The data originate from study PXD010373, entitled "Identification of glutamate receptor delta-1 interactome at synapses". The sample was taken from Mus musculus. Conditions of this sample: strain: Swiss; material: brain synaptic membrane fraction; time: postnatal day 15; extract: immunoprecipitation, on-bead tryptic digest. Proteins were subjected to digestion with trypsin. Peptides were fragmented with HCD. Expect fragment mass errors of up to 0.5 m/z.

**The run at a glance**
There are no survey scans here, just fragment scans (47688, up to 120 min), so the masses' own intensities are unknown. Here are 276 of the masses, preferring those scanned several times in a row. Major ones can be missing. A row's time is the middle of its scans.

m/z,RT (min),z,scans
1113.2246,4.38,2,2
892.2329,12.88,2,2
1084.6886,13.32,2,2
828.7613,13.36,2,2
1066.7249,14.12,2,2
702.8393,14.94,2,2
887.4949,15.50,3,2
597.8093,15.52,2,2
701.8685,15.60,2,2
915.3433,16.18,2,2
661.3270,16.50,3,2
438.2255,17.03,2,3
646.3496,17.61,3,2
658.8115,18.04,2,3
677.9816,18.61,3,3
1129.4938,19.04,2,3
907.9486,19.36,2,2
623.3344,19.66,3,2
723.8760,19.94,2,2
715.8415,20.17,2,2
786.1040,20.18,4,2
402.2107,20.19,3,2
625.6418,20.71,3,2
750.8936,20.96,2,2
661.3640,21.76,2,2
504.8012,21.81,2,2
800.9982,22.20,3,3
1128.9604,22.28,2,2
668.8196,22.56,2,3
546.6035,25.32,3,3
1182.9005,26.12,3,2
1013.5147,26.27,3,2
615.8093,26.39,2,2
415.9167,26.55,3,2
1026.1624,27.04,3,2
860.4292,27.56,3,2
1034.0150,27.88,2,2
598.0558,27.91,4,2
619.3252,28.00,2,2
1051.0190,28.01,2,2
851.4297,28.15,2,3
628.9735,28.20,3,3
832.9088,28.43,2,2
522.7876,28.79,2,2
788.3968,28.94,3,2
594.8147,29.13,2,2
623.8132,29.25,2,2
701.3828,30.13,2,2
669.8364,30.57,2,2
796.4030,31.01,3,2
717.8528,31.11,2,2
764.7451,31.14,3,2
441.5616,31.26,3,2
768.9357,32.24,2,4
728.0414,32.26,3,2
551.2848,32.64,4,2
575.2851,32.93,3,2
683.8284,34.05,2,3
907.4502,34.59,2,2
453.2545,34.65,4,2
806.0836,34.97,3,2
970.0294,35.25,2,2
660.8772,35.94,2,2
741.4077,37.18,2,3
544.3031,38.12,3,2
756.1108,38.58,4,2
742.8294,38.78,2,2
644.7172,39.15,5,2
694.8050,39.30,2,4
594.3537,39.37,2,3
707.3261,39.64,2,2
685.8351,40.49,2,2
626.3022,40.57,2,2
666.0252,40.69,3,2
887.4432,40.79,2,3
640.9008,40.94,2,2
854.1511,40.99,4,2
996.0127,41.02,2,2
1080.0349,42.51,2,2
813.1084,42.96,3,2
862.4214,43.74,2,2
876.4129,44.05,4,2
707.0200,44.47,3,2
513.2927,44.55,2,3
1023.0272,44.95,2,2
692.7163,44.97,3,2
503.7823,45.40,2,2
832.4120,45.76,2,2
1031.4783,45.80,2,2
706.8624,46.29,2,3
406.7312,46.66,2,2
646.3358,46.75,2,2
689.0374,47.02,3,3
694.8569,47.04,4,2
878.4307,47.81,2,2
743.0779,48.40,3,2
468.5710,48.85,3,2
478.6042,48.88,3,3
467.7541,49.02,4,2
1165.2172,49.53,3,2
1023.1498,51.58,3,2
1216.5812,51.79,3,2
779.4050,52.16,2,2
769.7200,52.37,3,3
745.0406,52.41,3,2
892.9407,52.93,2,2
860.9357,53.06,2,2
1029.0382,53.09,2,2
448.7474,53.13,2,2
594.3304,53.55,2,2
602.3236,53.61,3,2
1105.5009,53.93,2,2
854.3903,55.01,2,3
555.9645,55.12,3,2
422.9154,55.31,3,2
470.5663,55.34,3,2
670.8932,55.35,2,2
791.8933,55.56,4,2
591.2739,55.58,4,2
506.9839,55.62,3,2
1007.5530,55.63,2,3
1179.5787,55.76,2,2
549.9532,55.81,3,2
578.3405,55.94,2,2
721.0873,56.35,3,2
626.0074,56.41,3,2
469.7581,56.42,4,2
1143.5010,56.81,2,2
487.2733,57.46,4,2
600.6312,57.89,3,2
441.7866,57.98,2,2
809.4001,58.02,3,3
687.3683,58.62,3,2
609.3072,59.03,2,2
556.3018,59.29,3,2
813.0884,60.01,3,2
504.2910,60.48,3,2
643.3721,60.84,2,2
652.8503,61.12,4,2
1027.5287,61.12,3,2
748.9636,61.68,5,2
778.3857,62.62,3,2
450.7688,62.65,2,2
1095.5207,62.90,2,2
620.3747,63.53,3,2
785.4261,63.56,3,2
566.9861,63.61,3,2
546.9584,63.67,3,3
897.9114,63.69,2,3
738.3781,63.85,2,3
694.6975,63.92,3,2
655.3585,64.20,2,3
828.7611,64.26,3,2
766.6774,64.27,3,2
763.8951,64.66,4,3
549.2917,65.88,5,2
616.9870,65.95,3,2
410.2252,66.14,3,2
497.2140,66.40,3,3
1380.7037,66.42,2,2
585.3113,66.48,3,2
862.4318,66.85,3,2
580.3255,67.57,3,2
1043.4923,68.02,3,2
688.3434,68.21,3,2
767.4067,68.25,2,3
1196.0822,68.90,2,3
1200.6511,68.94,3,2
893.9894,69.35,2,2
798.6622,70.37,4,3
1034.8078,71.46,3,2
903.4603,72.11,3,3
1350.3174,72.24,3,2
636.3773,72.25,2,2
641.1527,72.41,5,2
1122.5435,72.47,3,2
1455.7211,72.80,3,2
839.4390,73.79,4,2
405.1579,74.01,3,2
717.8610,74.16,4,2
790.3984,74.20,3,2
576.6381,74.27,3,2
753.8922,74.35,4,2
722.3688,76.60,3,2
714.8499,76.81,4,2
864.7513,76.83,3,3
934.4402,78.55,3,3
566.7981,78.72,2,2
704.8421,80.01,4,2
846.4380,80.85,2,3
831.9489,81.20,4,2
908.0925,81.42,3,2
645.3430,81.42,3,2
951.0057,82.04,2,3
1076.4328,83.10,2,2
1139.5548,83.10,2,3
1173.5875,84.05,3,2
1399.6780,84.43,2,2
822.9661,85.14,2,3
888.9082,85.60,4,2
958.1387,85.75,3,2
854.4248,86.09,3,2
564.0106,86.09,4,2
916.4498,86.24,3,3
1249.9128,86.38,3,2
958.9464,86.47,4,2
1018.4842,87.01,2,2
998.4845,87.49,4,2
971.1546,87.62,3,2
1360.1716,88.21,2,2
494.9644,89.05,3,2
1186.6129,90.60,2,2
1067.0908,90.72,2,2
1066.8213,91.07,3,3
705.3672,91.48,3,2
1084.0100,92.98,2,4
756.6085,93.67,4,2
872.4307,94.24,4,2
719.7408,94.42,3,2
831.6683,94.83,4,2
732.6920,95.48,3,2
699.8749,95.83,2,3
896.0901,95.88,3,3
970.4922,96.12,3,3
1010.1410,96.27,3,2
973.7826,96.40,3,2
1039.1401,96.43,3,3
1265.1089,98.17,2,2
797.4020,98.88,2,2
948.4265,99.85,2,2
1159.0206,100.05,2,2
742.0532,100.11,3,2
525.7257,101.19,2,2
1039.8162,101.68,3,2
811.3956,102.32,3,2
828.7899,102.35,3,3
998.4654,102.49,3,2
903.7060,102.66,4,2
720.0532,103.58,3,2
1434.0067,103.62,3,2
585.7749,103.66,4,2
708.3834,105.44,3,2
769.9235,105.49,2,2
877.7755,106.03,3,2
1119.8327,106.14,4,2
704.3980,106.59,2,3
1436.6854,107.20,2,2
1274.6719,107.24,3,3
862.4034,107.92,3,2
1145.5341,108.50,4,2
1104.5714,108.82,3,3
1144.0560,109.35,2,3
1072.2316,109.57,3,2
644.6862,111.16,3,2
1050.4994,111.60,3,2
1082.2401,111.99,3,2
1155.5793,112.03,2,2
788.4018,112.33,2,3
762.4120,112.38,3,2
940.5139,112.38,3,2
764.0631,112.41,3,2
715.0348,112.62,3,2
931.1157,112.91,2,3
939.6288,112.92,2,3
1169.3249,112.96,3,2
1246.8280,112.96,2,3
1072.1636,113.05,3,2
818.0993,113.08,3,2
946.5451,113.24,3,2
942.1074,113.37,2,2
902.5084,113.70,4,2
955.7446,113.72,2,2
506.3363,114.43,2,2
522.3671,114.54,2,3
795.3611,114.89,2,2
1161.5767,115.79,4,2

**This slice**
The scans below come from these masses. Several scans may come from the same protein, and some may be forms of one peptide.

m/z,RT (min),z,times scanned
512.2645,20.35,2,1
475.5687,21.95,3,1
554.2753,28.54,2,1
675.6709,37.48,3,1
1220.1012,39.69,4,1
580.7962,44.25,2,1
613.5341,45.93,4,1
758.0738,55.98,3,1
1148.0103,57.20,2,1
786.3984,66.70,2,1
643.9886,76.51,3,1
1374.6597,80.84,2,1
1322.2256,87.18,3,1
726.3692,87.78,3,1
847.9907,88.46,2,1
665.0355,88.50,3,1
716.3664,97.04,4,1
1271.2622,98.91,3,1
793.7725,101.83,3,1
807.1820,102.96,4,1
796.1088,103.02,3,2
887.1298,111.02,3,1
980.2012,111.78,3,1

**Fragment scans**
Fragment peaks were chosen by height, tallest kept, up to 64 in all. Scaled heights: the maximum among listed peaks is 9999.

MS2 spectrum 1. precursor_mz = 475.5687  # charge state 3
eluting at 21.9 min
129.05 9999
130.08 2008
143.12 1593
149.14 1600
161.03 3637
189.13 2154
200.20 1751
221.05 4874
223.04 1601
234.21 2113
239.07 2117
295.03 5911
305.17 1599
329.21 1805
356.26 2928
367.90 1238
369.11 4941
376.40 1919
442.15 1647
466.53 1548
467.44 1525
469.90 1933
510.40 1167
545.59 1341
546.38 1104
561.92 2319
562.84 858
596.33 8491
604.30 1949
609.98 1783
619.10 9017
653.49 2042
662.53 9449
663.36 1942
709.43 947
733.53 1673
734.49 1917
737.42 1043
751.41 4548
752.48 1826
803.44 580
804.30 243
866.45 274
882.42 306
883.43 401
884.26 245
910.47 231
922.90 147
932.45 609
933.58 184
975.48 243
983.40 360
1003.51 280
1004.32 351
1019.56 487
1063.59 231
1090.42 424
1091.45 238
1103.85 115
Peptide: TSNFDRYVHASK
Certainty: secure
Next best: n/a
Peak labels:
- 129.05: y1-H2O
- 662.53: y11^2
- 619.10: y10^2
- 596.33: b10^2
- 161.03: a2
- 561.92: y9^2
- 189.13: b2
- 234.21: y2
- 653.49: y11-H2O^2
- 469.90: parent-H2O^3
- 609.98: y10-H2O^2
- 442.15: y4
- 305.17: y3
- 983.40: b8
- 866.45: b7-H2O
- 975.48: y8

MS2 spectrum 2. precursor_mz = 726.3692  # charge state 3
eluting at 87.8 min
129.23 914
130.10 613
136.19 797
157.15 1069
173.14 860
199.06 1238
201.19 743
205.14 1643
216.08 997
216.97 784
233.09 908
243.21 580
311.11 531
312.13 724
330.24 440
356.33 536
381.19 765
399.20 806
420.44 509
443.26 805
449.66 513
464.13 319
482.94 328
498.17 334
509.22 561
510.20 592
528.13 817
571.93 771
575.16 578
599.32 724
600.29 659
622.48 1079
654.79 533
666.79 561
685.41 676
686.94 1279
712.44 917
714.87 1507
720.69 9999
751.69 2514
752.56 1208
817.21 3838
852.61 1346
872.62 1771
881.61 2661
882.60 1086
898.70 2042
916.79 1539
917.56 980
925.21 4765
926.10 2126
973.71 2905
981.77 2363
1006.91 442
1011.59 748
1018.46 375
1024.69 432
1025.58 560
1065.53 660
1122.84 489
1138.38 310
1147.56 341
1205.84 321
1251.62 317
Peptide: QSLSEMEETMLSVLRPAQK
Certainty: secure
Next best: n/a
Peak labels:
- 720.69: parent-H2O^3
- 925.21: y16^2
- 817.21: y14^2
- 881.61: y15^2 or y8-NH3
- 751.69: y13^2
- 981.77: y17^2
- 898.70: y8
- 872.62: y15-H2O^2
- 916.79: b16^2
- 686.94: y12^2
- 199.06: b2-NH3
- 622.48: y11^2
- 216.08: b2
- 712.44: y6
- 129.23: y1-H2O or y2-H2O^2
- 528.13: b5-NH3
- 399.20: b4-NH3
- 443.26: y4
- 571.93: y10^2
- 1011.59: y9
- 599.32: y5
- 312.13: b3-NH3
- 509.22: b9-H2O^2
- 654.79: y17^3
- 311.11: b3-H2O

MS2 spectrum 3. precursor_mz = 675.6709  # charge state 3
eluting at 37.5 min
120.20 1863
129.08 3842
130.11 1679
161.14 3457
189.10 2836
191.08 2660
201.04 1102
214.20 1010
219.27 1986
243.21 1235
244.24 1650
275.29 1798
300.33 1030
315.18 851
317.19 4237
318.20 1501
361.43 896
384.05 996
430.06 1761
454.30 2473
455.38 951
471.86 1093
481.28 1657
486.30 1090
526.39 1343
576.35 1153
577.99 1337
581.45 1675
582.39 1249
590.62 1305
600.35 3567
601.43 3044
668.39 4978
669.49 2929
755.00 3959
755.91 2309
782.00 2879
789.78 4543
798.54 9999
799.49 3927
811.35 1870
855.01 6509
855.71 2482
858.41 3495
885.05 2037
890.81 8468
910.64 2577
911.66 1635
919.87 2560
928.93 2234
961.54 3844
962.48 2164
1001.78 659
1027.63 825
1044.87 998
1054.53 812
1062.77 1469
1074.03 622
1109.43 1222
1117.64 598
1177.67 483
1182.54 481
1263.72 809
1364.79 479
Peptide: GMQLSGSTSNTPYTPLDKK
Certainty: secure
Next best: n/a
Peak labels:
- 798.54: y15^2
- 855.01: y16^2
- 317.19: b3
- 755.00: y14^2
- 961.54: y8
- 129.08: y1-H2O
- 600.35: y5
- 161.14: a2
- 189.10: b2
- 962.48: y8 M+1
- 275.29: y2
- 430.06: b4
- 581.45: b12^2
- 481.28: y8^2
- 1062.77: y9
- 486.30: y4-NH3
- 1263.72: y11
- 1364.79: y12

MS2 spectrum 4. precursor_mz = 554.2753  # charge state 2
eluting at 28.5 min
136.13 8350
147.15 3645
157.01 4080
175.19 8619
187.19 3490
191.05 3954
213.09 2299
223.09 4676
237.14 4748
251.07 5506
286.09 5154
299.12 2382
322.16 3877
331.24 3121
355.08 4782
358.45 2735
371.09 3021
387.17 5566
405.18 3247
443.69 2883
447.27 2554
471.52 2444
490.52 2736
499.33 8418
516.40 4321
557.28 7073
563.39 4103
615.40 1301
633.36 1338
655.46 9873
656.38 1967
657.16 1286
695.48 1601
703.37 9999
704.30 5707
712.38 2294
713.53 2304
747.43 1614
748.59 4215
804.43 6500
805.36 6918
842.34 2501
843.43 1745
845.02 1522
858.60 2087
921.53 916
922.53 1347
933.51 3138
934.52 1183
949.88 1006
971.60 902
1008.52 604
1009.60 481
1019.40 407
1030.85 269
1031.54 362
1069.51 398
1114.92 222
Peptide: SSETFGPAGVR
Certainty: secure
Next best: n/a
Peak labels:
- 703.37: y7
- 175.19: y1
- 499.33: y5
- 804.43: y8
- 704.30: y7 M+1
- 387.17: b4-H2O
- 286.09: b3-H2O
- 157.01: b2-H2O or y1-H2O
- 147.15: a2
- 405.18: b4
- 933.51: y9
- 331.24: y3
- 934.52: y9 M+1

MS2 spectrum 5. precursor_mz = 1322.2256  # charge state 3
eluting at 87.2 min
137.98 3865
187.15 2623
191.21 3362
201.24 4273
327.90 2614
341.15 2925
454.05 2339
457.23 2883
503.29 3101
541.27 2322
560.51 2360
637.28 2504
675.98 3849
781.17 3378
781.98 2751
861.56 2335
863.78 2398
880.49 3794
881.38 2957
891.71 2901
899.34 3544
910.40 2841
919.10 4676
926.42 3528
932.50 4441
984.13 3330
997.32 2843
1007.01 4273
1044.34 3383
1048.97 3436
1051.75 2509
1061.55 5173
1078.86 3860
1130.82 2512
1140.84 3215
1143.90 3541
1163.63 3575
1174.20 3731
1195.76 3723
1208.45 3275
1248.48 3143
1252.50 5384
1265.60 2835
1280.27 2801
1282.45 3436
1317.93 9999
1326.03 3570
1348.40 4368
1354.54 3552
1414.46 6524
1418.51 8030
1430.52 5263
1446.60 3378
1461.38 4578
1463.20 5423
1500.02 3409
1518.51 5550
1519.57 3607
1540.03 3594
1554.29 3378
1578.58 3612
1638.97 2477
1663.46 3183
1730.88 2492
Peptide: SMDSSMSMADSEAYFSAAEEFEPISSDEGPGTYPGRK via the M+1 peak
Certainty: probable
Next best: n/a
Peak labels:
- 1317.93: y24^2
- 1518.51: y28^2
- 1061.55: y10
- 919.10: y17^2
- 1461.38: y27^2
- 932.50: y9
- 675.98: y13^2
- 926.42: b18-H2O^2
- 781.17: y15^2
- 1554.29: y29^2
- 191.21: a2
- 1663.46: y31^2
- 457.23: y4
- 910.40: b9-H2O

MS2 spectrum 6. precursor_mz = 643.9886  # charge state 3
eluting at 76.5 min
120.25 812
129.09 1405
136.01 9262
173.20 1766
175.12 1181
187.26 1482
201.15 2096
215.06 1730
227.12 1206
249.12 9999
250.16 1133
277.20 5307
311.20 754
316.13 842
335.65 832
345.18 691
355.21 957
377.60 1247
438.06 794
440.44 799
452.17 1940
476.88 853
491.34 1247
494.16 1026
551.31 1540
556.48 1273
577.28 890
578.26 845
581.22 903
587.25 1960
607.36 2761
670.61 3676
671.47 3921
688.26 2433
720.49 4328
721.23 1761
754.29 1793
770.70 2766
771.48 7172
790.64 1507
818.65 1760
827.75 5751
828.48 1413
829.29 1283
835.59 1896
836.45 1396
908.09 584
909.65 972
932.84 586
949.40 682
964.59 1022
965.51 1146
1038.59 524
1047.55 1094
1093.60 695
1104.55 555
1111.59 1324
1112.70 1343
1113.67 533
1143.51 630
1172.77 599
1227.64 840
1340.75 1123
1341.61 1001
Peptide: LYITVNDFEFHVYNR
Certainty: secure
Next best: n/a
Peak labels:
- 249.12: a2
- 136.01: immonium Y
- 827.75: y13^2
- 277.20: b2
- 720.49: y11^2
- 670.61: y10^2
- 770.70: y12^2
- 688.26: y5
- 452.17: y3
- 835.59: y6
- 551.31: y4
- 1111.59: y8
- 556.48: y8^2
- 491.34: b4
- 175.12: y1
- 1340.75: y10
- 964.59: y7
- 1341.61: y10 M+1
- 120.25: immonium F
- 1093.60: y8-H2O
- 949.40: b8-NH3

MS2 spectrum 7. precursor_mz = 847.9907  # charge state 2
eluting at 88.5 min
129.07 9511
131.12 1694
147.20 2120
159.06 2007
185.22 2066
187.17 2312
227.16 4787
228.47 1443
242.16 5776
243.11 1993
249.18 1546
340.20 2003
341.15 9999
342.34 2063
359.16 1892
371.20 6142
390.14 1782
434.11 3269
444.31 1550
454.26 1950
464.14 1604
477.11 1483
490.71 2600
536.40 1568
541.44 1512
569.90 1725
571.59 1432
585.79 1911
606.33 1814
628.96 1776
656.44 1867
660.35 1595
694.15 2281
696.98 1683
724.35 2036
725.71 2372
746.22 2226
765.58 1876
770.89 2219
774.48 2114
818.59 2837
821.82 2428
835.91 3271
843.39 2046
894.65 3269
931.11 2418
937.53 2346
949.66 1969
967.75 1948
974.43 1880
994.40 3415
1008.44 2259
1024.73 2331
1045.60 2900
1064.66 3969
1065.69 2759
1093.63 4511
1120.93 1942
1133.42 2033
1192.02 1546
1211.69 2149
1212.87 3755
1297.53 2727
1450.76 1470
Peptide: LQELFGLEPTIIPPK
Certainty: secure
Next best: n/a
Peak labels:
- 341.15: y3
- 129.07: y1-H2O
- 371.20: b3
- 242.16: b2
- 227.16: y2-NH3
- 1064.66: y10
- 894.65: y8
- 1065.69: y10 M+1
- 1211.69: y11
- 147.20: y1
- 454.26: y4
- 765.58: y7
- 606.33: y11^2
- 660.35: a6

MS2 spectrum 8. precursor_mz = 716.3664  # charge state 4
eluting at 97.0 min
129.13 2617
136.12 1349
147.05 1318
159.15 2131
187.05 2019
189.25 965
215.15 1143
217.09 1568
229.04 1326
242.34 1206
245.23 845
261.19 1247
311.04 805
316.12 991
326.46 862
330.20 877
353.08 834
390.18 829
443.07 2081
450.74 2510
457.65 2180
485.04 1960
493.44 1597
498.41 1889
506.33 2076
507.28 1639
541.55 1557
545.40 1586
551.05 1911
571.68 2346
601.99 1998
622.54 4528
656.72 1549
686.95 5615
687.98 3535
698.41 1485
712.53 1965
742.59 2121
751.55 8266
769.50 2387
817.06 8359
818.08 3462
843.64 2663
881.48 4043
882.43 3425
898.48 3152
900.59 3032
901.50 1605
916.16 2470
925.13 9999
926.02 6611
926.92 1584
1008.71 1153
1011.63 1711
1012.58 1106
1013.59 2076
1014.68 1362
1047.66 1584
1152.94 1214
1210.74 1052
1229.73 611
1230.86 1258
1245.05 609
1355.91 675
Peptide: ADEQLKQSLSEMEETMLSVLRPAQK via the M+1 peak
Certainty: secure
Next best: n/a
Peak labels:
- 925.13: y16^2
- 817.06: y14^2
- 751.55: y13^2
- 686.95: y12^2
- 622.54: y11^2
- 881.48: y15^2
- 898.48: y8
- 900.59: b8
- 129.13: y1-H2O
- 450.74: b8^2
- 159.15: a2
- 742.59: y13-H2O^2
- 443.07: y4
- 506.33: y9^2
- 1013.59: b9
- 187.05: b2
- 712.53: y6
- 551.05: b10^2
- 1011.63: y9
- 901.50: b8 M+1
- 1014.68: b9 M+1
- 147.05: y1
- 1152.94: y20^2
- 1012.58: y9 M+1
- 316.12: b3
- 1355.91: y12-NH3
- 1229.73: b11

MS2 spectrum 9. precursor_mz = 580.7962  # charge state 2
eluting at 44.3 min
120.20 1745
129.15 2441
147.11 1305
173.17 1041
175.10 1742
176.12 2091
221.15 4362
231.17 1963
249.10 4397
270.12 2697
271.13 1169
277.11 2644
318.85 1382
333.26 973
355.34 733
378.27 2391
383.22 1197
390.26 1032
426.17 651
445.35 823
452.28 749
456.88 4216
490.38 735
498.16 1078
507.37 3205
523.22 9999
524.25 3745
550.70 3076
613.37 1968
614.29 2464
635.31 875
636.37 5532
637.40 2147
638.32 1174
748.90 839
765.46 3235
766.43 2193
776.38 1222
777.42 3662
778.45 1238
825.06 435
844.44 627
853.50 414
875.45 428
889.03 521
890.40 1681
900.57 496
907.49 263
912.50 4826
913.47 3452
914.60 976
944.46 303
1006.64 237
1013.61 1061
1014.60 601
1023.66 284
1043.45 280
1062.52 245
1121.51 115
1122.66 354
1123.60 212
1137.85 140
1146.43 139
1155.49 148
Peptide: FTFELPNHR
Certainty: secure
Next best: n/a
Peak labels:
- 523.22: y4
- 636.37: y5
- 912.50: y7
- 249.10: b2
- 221.15: a2
- 456.88: y7^2
- 524.25: y4 M+1
- 913.47: y7 M+1
- 765.46: y6
- 507.37: y8^2
- 378.27: b3-H2O
- 637.40: y5 M+1
- 231.17: b2-H2O
- 175.10: y1
- 318.85: y5^2
- 383.22: y6^2
- 638.32: b5
- 1013.61: y8
- 426.17: y3
- 1014.60: y8 M+1

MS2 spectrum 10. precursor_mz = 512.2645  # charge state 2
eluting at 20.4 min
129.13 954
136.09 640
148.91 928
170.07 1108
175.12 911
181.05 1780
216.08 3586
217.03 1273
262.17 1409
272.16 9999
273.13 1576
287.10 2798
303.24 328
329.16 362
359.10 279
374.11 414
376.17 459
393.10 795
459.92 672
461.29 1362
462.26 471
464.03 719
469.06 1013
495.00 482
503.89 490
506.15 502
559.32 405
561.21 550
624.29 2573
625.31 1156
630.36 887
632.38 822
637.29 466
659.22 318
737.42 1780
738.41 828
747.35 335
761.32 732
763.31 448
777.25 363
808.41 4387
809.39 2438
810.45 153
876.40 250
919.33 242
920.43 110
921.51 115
Peptide: SQALYSAQR
Certainty: secure
Next best: n/a
Peak labels:
- 808.41: y7
- 216.08: b2
- 287.10: b3
- 624.29: y5
- 809.39: y7 M+1
- 737.42: y6
- 461.29: y4
- 625.31: y5 M+1
- 469.06: y8^2
- 175.12: y1
- 738.41: y6 M+1
- 632.38: b6-H2O
- 136.09: immonium Y
- 462.26: y4 M+1
- 374.11: y3
- 303.24: y2

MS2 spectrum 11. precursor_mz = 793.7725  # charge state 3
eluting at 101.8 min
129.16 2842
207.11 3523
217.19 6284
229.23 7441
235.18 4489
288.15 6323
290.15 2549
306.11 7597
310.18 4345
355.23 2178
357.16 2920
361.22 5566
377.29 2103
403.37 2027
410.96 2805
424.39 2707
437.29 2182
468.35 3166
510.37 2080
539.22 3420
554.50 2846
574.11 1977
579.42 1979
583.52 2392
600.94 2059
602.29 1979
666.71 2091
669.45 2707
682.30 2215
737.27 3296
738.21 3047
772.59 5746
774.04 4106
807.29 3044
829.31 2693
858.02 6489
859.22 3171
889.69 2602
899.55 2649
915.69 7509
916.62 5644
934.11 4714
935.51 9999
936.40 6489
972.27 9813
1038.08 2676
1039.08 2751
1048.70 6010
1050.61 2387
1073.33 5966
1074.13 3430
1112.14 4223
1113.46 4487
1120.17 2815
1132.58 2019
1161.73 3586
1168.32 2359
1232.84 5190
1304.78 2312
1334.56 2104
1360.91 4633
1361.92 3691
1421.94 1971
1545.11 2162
Peptide: FSAMLDGIAIGAALLPSLKAEYK
Certainty: secure
Next best: n/a
Peak labels:
- 935.51: y8
- 972.27: y19^2
- 306.11: b3
- 915.69: y18^2
- 858.02: y17^2
- 936.40: y8 M+1
- 288.15: b3-H2O
- 217.19: b2-H2O
- 1048.70: y9
- 1073.33: y21^2
- 1232.84: y11
- 1360.91: y13
- 235.18: b2
- 310.18: y2
- 1361.92: y13 M+1
- 1161.73: y10
- 207.11: a2
- 539.22: b11^2
- 737.27: y14^2
- 468.35: y8^2
- 129.16: y1-H2O
- 829.31: y16^2
- 1038.08: y20^2
- 437.29: b4
- 1545.11: y15
- 666.71: b14^2
- 510.37: y4
- 600.94: b13-H2O^2

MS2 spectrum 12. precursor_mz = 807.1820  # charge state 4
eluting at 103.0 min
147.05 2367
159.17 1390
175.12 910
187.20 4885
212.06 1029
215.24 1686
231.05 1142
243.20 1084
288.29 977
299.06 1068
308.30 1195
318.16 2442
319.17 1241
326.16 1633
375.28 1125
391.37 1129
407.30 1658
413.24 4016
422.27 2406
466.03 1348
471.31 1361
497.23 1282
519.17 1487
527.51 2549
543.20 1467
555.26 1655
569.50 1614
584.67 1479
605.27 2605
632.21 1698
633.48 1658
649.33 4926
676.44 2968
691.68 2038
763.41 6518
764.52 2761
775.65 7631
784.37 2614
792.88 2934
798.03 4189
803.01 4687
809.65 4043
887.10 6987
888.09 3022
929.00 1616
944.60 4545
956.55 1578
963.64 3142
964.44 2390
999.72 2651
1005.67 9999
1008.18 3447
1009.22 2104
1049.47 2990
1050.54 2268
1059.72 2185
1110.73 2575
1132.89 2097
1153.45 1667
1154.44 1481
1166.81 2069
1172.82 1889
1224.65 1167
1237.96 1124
Peptide: QGHVNLPPLEFKPALMLETFSISAVVMEK
Certainty: secure
Next best: n/a
Peak labels:
- 887.10: b16^2
- 763.41: y7
- 649.33: b6
- 803.01: parent-H2O^4
- 1008.18: b18^2
- 963.64: y9
- 676.44: y6
- 792.88: y14^2
- 764.52: y7 M+1
- 605.27: y5
- 1110.73: y10
- 422.27: b4
- 147.05: y1
- 1166.81: b21-H2O^2
- 407.30: y3
- 956.55: b9

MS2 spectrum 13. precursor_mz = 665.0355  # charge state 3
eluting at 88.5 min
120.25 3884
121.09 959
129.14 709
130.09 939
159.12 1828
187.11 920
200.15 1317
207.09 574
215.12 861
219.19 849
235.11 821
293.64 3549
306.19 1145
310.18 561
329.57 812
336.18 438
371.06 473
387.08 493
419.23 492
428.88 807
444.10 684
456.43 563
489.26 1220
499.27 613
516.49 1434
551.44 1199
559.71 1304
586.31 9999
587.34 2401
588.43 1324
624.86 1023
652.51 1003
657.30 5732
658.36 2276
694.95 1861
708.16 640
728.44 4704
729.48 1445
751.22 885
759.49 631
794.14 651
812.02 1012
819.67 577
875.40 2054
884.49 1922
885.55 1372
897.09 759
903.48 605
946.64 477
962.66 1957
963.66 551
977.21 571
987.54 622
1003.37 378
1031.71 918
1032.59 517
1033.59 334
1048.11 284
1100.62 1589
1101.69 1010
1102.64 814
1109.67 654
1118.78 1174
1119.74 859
Peptide: LTIKEIWFSFAAPTNVR
Certainty: secure
Next best: n/a
Peak labels:
- 586.31: y5
- 657.30: y6
- 728.44: y7
- 120.25: immonium F
- 293.64: y5^2 or b5^2
- 587.34: y5 M+1
- 658.36: y6 M+1
- 875.40: y8
- 962.66: y9
- 884.49: b7
- 159.12: immonium W
- 1100.62: b9-H2O
- 729.48: y7 M+1
- 516.49: b8^2
- 885.55: b7 M+1
- 559.71: b9^2
- 489.26: y4
- 1118.78: b9
- 1101.69: b9-H2O M+1
- 187.11: a2
- 1031.71: b8
- 215.12: b2
- 1119.74: b9 M+1
- 1109.67: y10
- 456.43: b4
- 310.18: b3-H2O
- 963.66: y9 M+1
- 1032.59: b8 M+1

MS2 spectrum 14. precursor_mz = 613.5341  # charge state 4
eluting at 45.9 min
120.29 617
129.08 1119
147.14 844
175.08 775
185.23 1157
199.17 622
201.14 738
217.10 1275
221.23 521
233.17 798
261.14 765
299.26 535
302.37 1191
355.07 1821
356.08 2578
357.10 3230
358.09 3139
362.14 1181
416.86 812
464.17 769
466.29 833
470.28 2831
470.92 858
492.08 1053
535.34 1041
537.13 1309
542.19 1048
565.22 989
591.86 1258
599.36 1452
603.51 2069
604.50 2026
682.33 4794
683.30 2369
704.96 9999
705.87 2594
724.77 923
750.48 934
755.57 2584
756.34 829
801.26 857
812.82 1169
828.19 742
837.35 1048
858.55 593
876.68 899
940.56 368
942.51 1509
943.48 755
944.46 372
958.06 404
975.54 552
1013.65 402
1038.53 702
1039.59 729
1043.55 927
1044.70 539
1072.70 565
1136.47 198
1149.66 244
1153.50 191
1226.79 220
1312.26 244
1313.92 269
Peptide: RSFGSFPYTPSADSNSFHQYR
Certainty: secure
Next best: n/a
Peak labels:
- 704.96: y12^2
- 682.33: b6
- 470.28: y12^3
- 755.57: y13^2
- 683.30: b6 M+1
- 603.51: y4
- 942.51: b8
- 302.37: y4^2
- 129.08: a1
- 837.35: y6
- 535.34: b5
- 750.48: y5
- 1043.55: b9
- 466.29: y3
- 175.08: y1
- 943.48: b8 M+1
- 1038.53: y8
- 120.29: immonium F
- 1044.70: b9 M+1
- 1136.47: y9-NH3
- 1153.50: y9

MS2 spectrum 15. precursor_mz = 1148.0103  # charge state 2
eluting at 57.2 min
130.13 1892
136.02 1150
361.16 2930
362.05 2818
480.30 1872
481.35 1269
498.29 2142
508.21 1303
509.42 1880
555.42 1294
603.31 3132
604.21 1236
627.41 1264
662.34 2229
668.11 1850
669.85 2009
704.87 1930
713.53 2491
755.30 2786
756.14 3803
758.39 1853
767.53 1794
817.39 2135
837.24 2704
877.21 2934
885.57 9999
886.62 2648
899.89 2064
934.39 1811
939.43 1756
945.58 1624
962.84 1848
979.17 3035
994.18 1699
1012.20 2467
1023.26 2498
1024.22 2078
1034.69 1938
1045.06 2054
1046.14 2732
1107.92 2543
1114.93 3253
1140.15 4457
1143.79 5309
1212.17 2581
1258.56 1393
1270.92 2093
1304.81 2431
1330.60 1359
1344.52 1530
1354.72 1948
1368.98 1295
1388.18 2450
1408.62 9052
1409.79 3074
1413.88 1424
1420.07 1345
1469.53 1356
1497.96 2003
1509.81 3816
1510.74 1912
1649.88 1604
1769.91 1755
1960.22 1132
Relative to scan 14, the neutral mass is about 156.10 Da lighter. Shared peaks include that scan's y4, y12^2 and y13^2.
Peptide: SFGSFPYTPSADSNSFHQYR
Certainty: probable
Next best: n/a
Peak labels:
- 885.57: y15^2
- 1408.62: y12
- 1509.81: y13
- 603.31: y4
- 1409.79: y12 M+1
- 361.16: b4-H2O
- 755.30: y13^2
- 837.24: y6 or y14^2
- 498.29: a5
- 704.87: y12^2
- 1510.74: y13 M+1
- 758.39: a7
- 934.39: y7-NH3
- 1769.91: y15
- 1344.52: b13
- 508.21: b5-H2O
- 604.21: y4 M+1
- 136.02: immonium Y

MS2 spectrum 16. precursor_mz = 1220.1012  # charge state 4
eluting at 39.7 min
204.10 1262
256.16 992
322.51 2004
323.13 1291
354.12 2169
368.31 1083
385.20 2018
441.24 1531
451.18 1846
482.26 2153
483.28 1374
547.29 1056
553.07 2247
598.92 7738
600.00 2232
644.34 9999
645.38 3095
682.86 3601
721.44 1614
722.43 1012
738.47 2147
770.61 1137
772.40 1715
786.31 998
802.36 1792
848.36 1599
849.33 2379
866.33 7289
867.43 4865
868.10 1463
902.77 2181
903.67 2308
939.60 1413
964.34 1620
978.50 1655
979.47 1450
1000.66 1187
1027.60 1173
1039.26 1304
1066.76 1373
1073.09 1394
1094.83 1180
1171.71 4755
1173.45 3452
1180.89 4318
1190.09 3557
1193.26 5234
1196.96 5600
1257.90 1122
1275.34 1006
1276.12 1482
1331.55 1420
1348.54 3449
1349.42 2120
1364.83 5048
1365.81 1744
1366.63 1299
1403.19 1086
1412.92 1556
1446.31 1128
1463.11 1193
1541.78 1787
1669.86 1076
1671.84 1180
Peptide: no confident match

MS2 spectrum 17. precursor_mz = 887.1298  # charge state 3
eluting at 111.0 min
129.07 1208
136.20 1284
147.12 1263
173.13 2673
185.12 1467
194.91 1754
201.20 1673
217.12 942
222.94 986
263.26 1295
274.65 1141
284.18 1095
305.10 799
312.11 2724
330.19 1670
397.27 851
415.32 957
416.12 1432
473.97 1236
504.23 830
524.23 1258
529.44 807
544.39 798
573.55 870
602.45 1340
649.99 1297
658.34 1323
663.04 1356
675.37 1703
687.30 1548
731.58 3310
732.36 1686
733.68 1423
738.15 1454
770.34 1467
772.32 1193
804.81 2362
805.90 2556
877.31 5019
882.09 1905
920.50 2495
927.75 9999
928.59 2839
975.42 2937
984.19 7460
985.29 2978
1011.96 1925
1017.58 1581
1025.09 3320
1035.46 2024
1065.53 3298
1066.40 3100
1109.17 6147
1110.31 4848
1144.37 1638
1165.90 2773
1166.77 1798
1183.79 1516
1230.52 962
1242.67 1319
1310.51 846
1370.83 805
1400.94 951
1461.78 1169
Peptide: ESLLSYLTGSFPSLHNLLEGTPQR
Certainty: probable
Next best: n/a
Peak labels:
- 927.75: y17^2
- 984.19: y18^2
- 1109.17: y20^2
- 877.31: y16^2
- 731.58: y13^2
- 1065.53: y19^2
- 1165.90: y21^2
- 312.11: b3-H2O
- 804.81: y14^2
- 675.37: b6-H2O
- 330.19: b3
- 687.30: y6
- 136.20: immonium Y
- 1461.78: y13
- 217.12: b2

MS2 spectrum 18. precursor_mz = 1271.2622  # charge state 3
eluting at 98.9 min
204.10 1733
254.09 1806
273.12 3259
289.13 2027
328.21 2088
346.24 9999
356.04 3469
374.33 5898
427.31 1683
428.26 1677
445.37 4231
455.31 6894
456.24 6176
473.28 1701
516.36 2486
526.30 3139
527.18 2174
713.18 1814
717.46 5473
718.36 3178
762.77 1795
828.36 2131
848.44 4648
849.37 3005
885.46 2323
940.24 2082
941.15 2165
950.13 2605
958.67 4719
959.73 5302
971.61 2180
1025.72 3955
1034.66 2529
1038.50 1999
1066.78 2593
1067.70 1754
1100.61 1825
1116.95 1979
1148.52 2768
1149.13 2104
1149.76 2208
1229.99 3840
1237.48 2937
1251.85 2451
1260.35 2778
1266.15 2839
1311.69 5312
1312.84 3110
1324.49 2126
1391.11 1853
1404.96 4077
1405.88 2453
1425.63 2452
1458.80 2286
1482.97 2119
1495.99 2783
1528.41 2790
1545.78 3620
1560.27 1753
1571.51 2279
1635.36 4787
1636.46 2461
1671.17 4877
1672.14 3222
Peptide: TGNTVATDMLSEHPLLSEPSSVSFYNWMSNAVGNR
Certainty: secure
Next best: n/a
Peak labels:
- 346.24: y3
- 455.31: b5-H2O
- 374.33: b4
- 717.46: y7
- 1311.69: y11
- 958.67: y17^2
- 848.44: y8
- 445.37: y4
- 1404.96: y25^2
- 1545.78: y13
- 273.12: b3
- 718.36: y7 M+1
- 526.30: b6-H2O
- 1312.84: y11 M+1
- 849.37: y8 M+1
- 1148.52: y10
- 1066.78: y19^2
- 1034.66: y9
- 516.36: y5
- 1458.80: y12
- 1482.97: b27^2
- 328.21: y3-H2O
- 940.24: b18-H2O^2
- 289.13: y2
- 473.28: b5
- 427.31: y4-H2O

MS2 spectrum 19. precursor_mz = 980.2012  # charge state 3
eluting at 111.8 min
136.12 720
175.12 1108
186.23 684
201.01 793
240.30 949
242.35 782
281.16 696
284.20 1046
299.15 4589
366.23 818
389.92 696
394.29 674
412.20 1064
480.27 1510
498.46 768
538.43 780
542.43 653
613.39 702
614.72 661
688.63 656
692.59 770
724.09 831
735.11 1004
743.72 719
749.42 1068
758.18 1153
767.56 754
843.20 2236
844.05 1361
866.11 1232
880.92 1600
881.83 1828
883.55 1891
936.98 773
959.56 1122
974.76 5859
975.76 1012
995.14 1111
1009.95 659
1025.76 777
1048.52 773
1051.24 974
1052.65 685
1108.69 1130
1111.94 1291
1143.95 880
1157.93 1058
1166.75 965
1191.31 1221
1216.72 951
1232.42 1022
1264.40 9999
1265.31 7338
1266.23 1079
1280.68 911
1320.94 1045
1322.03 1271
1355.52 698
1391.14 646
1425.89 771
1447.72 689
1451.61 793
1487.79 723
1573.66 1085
Peptide: QGLLPSLEDLLFYTIAEGQEKIPVHK
Certainty: probable
Next best: n/a
Peak labels:
- 1264.40: y22^2
- 299.15: b3
- 843.20: y22^3 or b15-H2O^2
- 880.92: y15^2 or y23^3
- 480.27: y4
- 412.20: b4
- 284.20: y2
- 1320.94: y23^2
- 1051.24: y18^2
- 366.23: y3-NH3
- 538.43: y14^3
- 936.98: y16^2
- 1048.52: b10-H2O
- 136.12: immonium Y
- 281.16: b3-H2O
- 186.23: b2
- 394.29: b4-H2O

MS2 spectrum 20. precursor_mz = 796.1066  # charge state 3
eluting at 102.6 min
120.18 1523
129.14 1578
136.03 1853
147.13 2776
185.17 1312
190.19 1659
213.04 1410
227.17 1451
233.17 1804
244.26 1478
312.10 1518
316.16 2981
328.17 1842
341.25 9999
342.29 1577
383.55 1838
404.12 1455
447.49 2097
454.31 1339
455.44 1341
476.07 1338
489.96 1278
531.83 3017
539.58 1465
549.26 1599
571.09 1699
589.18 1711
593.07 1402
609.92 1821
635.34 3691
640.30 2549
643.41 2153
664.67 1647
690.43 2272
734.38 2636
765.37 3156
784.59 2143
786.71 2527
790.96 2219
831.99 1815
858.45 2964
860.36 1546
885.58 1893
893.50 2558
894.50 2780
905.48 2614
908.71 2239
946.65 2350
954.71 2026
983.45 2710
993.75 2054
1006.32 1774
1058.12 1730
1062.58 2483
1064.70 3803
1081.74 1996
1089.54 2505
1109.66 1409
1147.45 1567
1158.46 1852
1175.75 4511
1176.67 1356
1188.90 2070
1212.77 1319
Compared with scan 7, this peptide measures about 691.33 Da heavier. The peaks in common include that scan's y1, y3, y4, y7, y8 and y10. Shifted by that mass: scan 7's b3 to 1062.58 (b9 here).
Peptide: SDLYGRLQELFGLEPTIIPPK
Certainty: secure
Next best: n/a
Peak labels:
- 341.25: y3
- 1175.75: b10
- 1064.70: y10
- 765.37: y7
- 531.83: b9^2
- 316.16: b3
- 894.50: y8
- 147.13: y1
- 905.48: a8
- 1062.58: b9
- 690.43: b12^2
- 954.71: y17^2
- 136.03: immonium Y
- 129.14: y1-H2O
- 120.18: immonium F
- 244.26: y2
- 227.17: y2-NH3
- 1176.67: b10 M+1
- 454.31: y4
- 185.17: b2-H2O

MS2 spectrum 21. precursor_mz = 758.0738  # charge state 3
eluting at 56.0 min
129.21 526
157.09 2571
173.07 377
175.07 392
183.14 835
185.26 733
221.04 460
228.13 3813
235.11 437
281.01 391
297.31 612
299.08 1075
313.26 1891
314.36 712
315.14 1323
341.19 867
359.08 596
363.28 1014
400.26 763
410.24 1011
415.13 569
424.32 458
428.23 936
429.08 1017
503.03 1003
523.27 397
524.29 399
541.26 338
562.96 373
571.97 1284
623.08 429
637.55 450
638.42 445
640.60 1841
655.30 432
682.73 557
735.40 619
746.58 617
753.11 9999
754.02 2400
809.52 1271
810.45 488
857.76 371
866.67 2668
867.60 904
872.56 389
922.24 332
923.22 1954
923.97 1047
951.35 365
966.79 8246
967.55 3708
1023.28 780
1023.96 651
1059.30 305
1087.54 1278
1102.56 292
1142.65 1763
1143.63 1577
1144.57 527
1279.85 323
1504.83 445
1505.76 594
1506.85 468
Peptide: VGAISINIPQHPATLHSMMVR
Certainty: secure
Next best: n/a
Peak labels:
- 753.11: y13^2
- 966.79: y17^2
- 228.13: b3
- 866.67: y15^2
- 157.09: b2
- 923.22: y16^2
- 313.26: a4
- 640.60: y11^2
- 1142.65: y10
- 1143.63: y10 M+1
- 571.97: y10^2
- 1087.54: y20^2
- 809.52: y14^2
- 410.24: b5-H2O
- 428.23: b5
- 341.19: b4
- 1023.28: y18^2
- 400.26: a5
- 1504.83: y13
- 655.30: b7
- 175.07: y1
- 562.96: y10-H2O^2
- 541.26: b6

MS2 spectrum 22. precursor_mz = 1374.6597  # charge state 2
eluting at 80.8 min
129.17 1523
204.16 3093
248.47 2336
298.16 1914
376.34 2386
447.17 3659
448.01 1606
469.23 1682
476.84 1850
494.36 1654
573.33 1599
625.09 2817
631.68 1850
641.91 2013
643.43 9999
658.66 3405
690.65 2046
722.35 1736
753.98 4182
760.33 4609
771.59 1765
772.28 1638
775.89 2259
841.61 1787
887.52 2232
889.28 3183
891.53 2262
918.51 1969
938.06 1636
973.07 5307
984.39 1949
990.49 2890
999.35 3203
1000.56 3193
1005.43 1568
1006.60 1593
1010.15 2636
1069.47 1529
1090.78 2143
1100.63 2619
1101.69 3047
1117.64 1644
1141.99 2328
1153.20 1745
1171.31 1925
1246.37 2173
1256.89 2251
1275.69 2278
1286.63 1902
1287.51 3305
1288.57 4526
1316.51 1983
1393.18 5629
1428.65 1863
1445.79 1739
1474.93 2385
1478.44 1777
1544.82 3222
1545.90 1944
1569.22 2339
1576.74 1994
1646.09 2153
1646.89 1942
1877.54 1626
Peptide: IVDTTDDETLTEEWTLDQPVAQTK
Certainty: secure
Next best: n/a
Peak labels:
- 643.43: y6
- 760.33: b7
- 447.17: y4
- 1544.82: y13
- 999.35: y9
- 889.28: b8
- 990.49: b9
- 1100.63: y10
- 376.34: y3
- 1646.09: y14
- 1545.90: y13 M+1
- 1646.89: y14 M+1
- 1286.63: y11
- 771.59: y7
- 129.17: y1-H2O

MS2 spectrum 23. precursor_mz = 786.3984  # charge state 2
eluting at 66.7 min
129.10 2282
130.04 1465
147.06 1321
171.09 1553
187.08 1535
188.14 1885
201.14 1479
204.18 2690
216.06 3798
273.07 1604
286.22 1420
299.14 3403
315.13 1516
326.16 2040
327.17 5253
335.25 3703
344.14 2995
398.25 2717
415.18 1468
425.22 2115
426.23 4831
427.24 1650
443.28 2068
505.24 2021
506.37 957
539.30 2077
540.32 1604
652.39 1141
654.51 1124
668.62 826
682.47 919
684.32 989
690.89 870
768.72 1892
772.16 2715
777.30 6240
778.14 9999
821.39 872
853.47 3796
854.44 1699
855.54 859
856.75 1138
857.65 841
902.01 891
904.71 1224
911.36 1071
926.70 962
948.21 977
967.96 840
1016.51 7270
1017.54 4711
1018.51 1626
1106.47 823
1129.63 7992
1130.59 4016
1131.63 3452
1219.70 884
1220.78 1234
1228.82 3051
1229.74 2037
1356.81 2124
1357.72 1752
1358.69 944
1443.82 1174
Peptide: QSGAVLYNSFGIMGK
Certainty: secure
Next best: n/a
Peak labels:
- 1129.63: y10
- 1016.51: y9
- 777.30: parent-H2O^2
- 327.17: b4-NH3
- 426.23: b5-NH3
- 1017.54: y9 M+1
- 1130.59: y10 M+1
- 216.06: b2
- 853.47: y8
- 335.25: y3
- 1228.82: y11
- 344.14: b4
- 204.18: y2
- 129.10: y1-H2O
- 1356.81: y13
- 425.22: b5-H2O
- 539.30: b6-NH3
- 443.28: b5
- 326.16: b4-H2O
- 1229.74: y11 M+1
- 505.24: y5
- 188.14: a2
- 1357.72: y13 M+1
- 854.44: y8 M+1
- 427.24: b5-NH3 M+1
- 273.07: b3
- 187.08: y2-NH3
- 415.18: a5
- 147.06: y1
- 1443.82: y14
- 652.39: y6
- 1219.70: b12-H2O

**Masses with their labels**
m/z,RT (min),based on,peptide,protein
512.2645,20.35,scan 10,SQALYSAQR,Bltp1
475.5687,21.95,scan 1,TSNFDRYVHASK,Bltp1
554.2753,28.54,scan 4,SSETFGPAGVR,Bltp1
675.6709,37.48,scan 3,GMQLSGSTSNTPYTPLDKK,Bltp1
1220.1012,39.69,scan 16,unassigned,-
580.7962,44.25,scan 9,FTFELPNHR,Bltp1
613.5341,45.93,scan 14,RSFGSFPYTPSADSNSFHQYR,Bltp1
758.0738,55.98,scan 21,VGAISINIPQHPATLHSMMVR,Bltp1
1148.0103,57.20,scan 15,SFGSFPYTPSADSNSFHQYR,Bltp1
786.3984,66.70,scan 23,QSGAVLYNSFGIMGK,Bltp1
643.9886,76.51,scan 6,LYITVNDFEFHVYNR,Bltp1
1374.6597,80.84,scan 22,IVDTTDDETLTEEWTLDQPVAQTK,Bltp1
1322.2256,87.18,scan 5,SMDSSMSMADSEAYFSAAEEFEPISSDEGPGTYPGRK via the M+1 peak,Bltp1
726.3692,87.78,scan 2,QSLSEMEETMLSVLRPAQK,Bltp1
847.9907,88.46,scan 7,LQELFGLEPTIIPPK,Bltp1
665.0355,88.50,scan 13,LTIKEIWFSFAAPTNVR,Bltp1
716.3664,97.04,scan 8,ADEQLKQSLSEMEETMLSVLRPAQK via the M+1 peak,Bltp1
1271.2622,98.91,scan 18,TGNTVATDMLSEHPLLSEPSSVSFYNWMSNAVGNR,Bltp1
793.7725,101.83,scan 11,FSAMLDGIAIGAALLPSLKAEYK,Bltp1
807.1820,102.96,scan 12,QGHVNLPPLEFKPALMLETFSISAVVMEK,Bltp1
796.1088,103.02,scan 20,SDLYGRLQELFGLEPTIIPPK,Bltp1
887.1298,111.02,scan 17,ESLLSYLTGSFPSLHNLLEGTPQR,Bltp1
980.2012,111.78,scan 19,QGLLPSLEDLLFYTIAEGQEKIPVHK,Gls

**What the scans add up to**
- Scans 1, 2, 3, 4, 5, 6, 7, 8, 9, 10, 11, 12, 13, 14, 15, 17, 18, 20, 21, 22 and 23: 21 peptides of Bridge-like lipid transfer protein family member 1 (Bltp1, A2AAE1). These scans cover residues 127-162, 672-696, 1360-1417, 1572-1614, 1786-1797, 1907-1921, 2001-2017, 2291-2314, 2327-2361, 2499-2527, 2726-2736, 2874-2882, 2894-2914, 2980-3002 and 3018-3026 of its 5005 residues.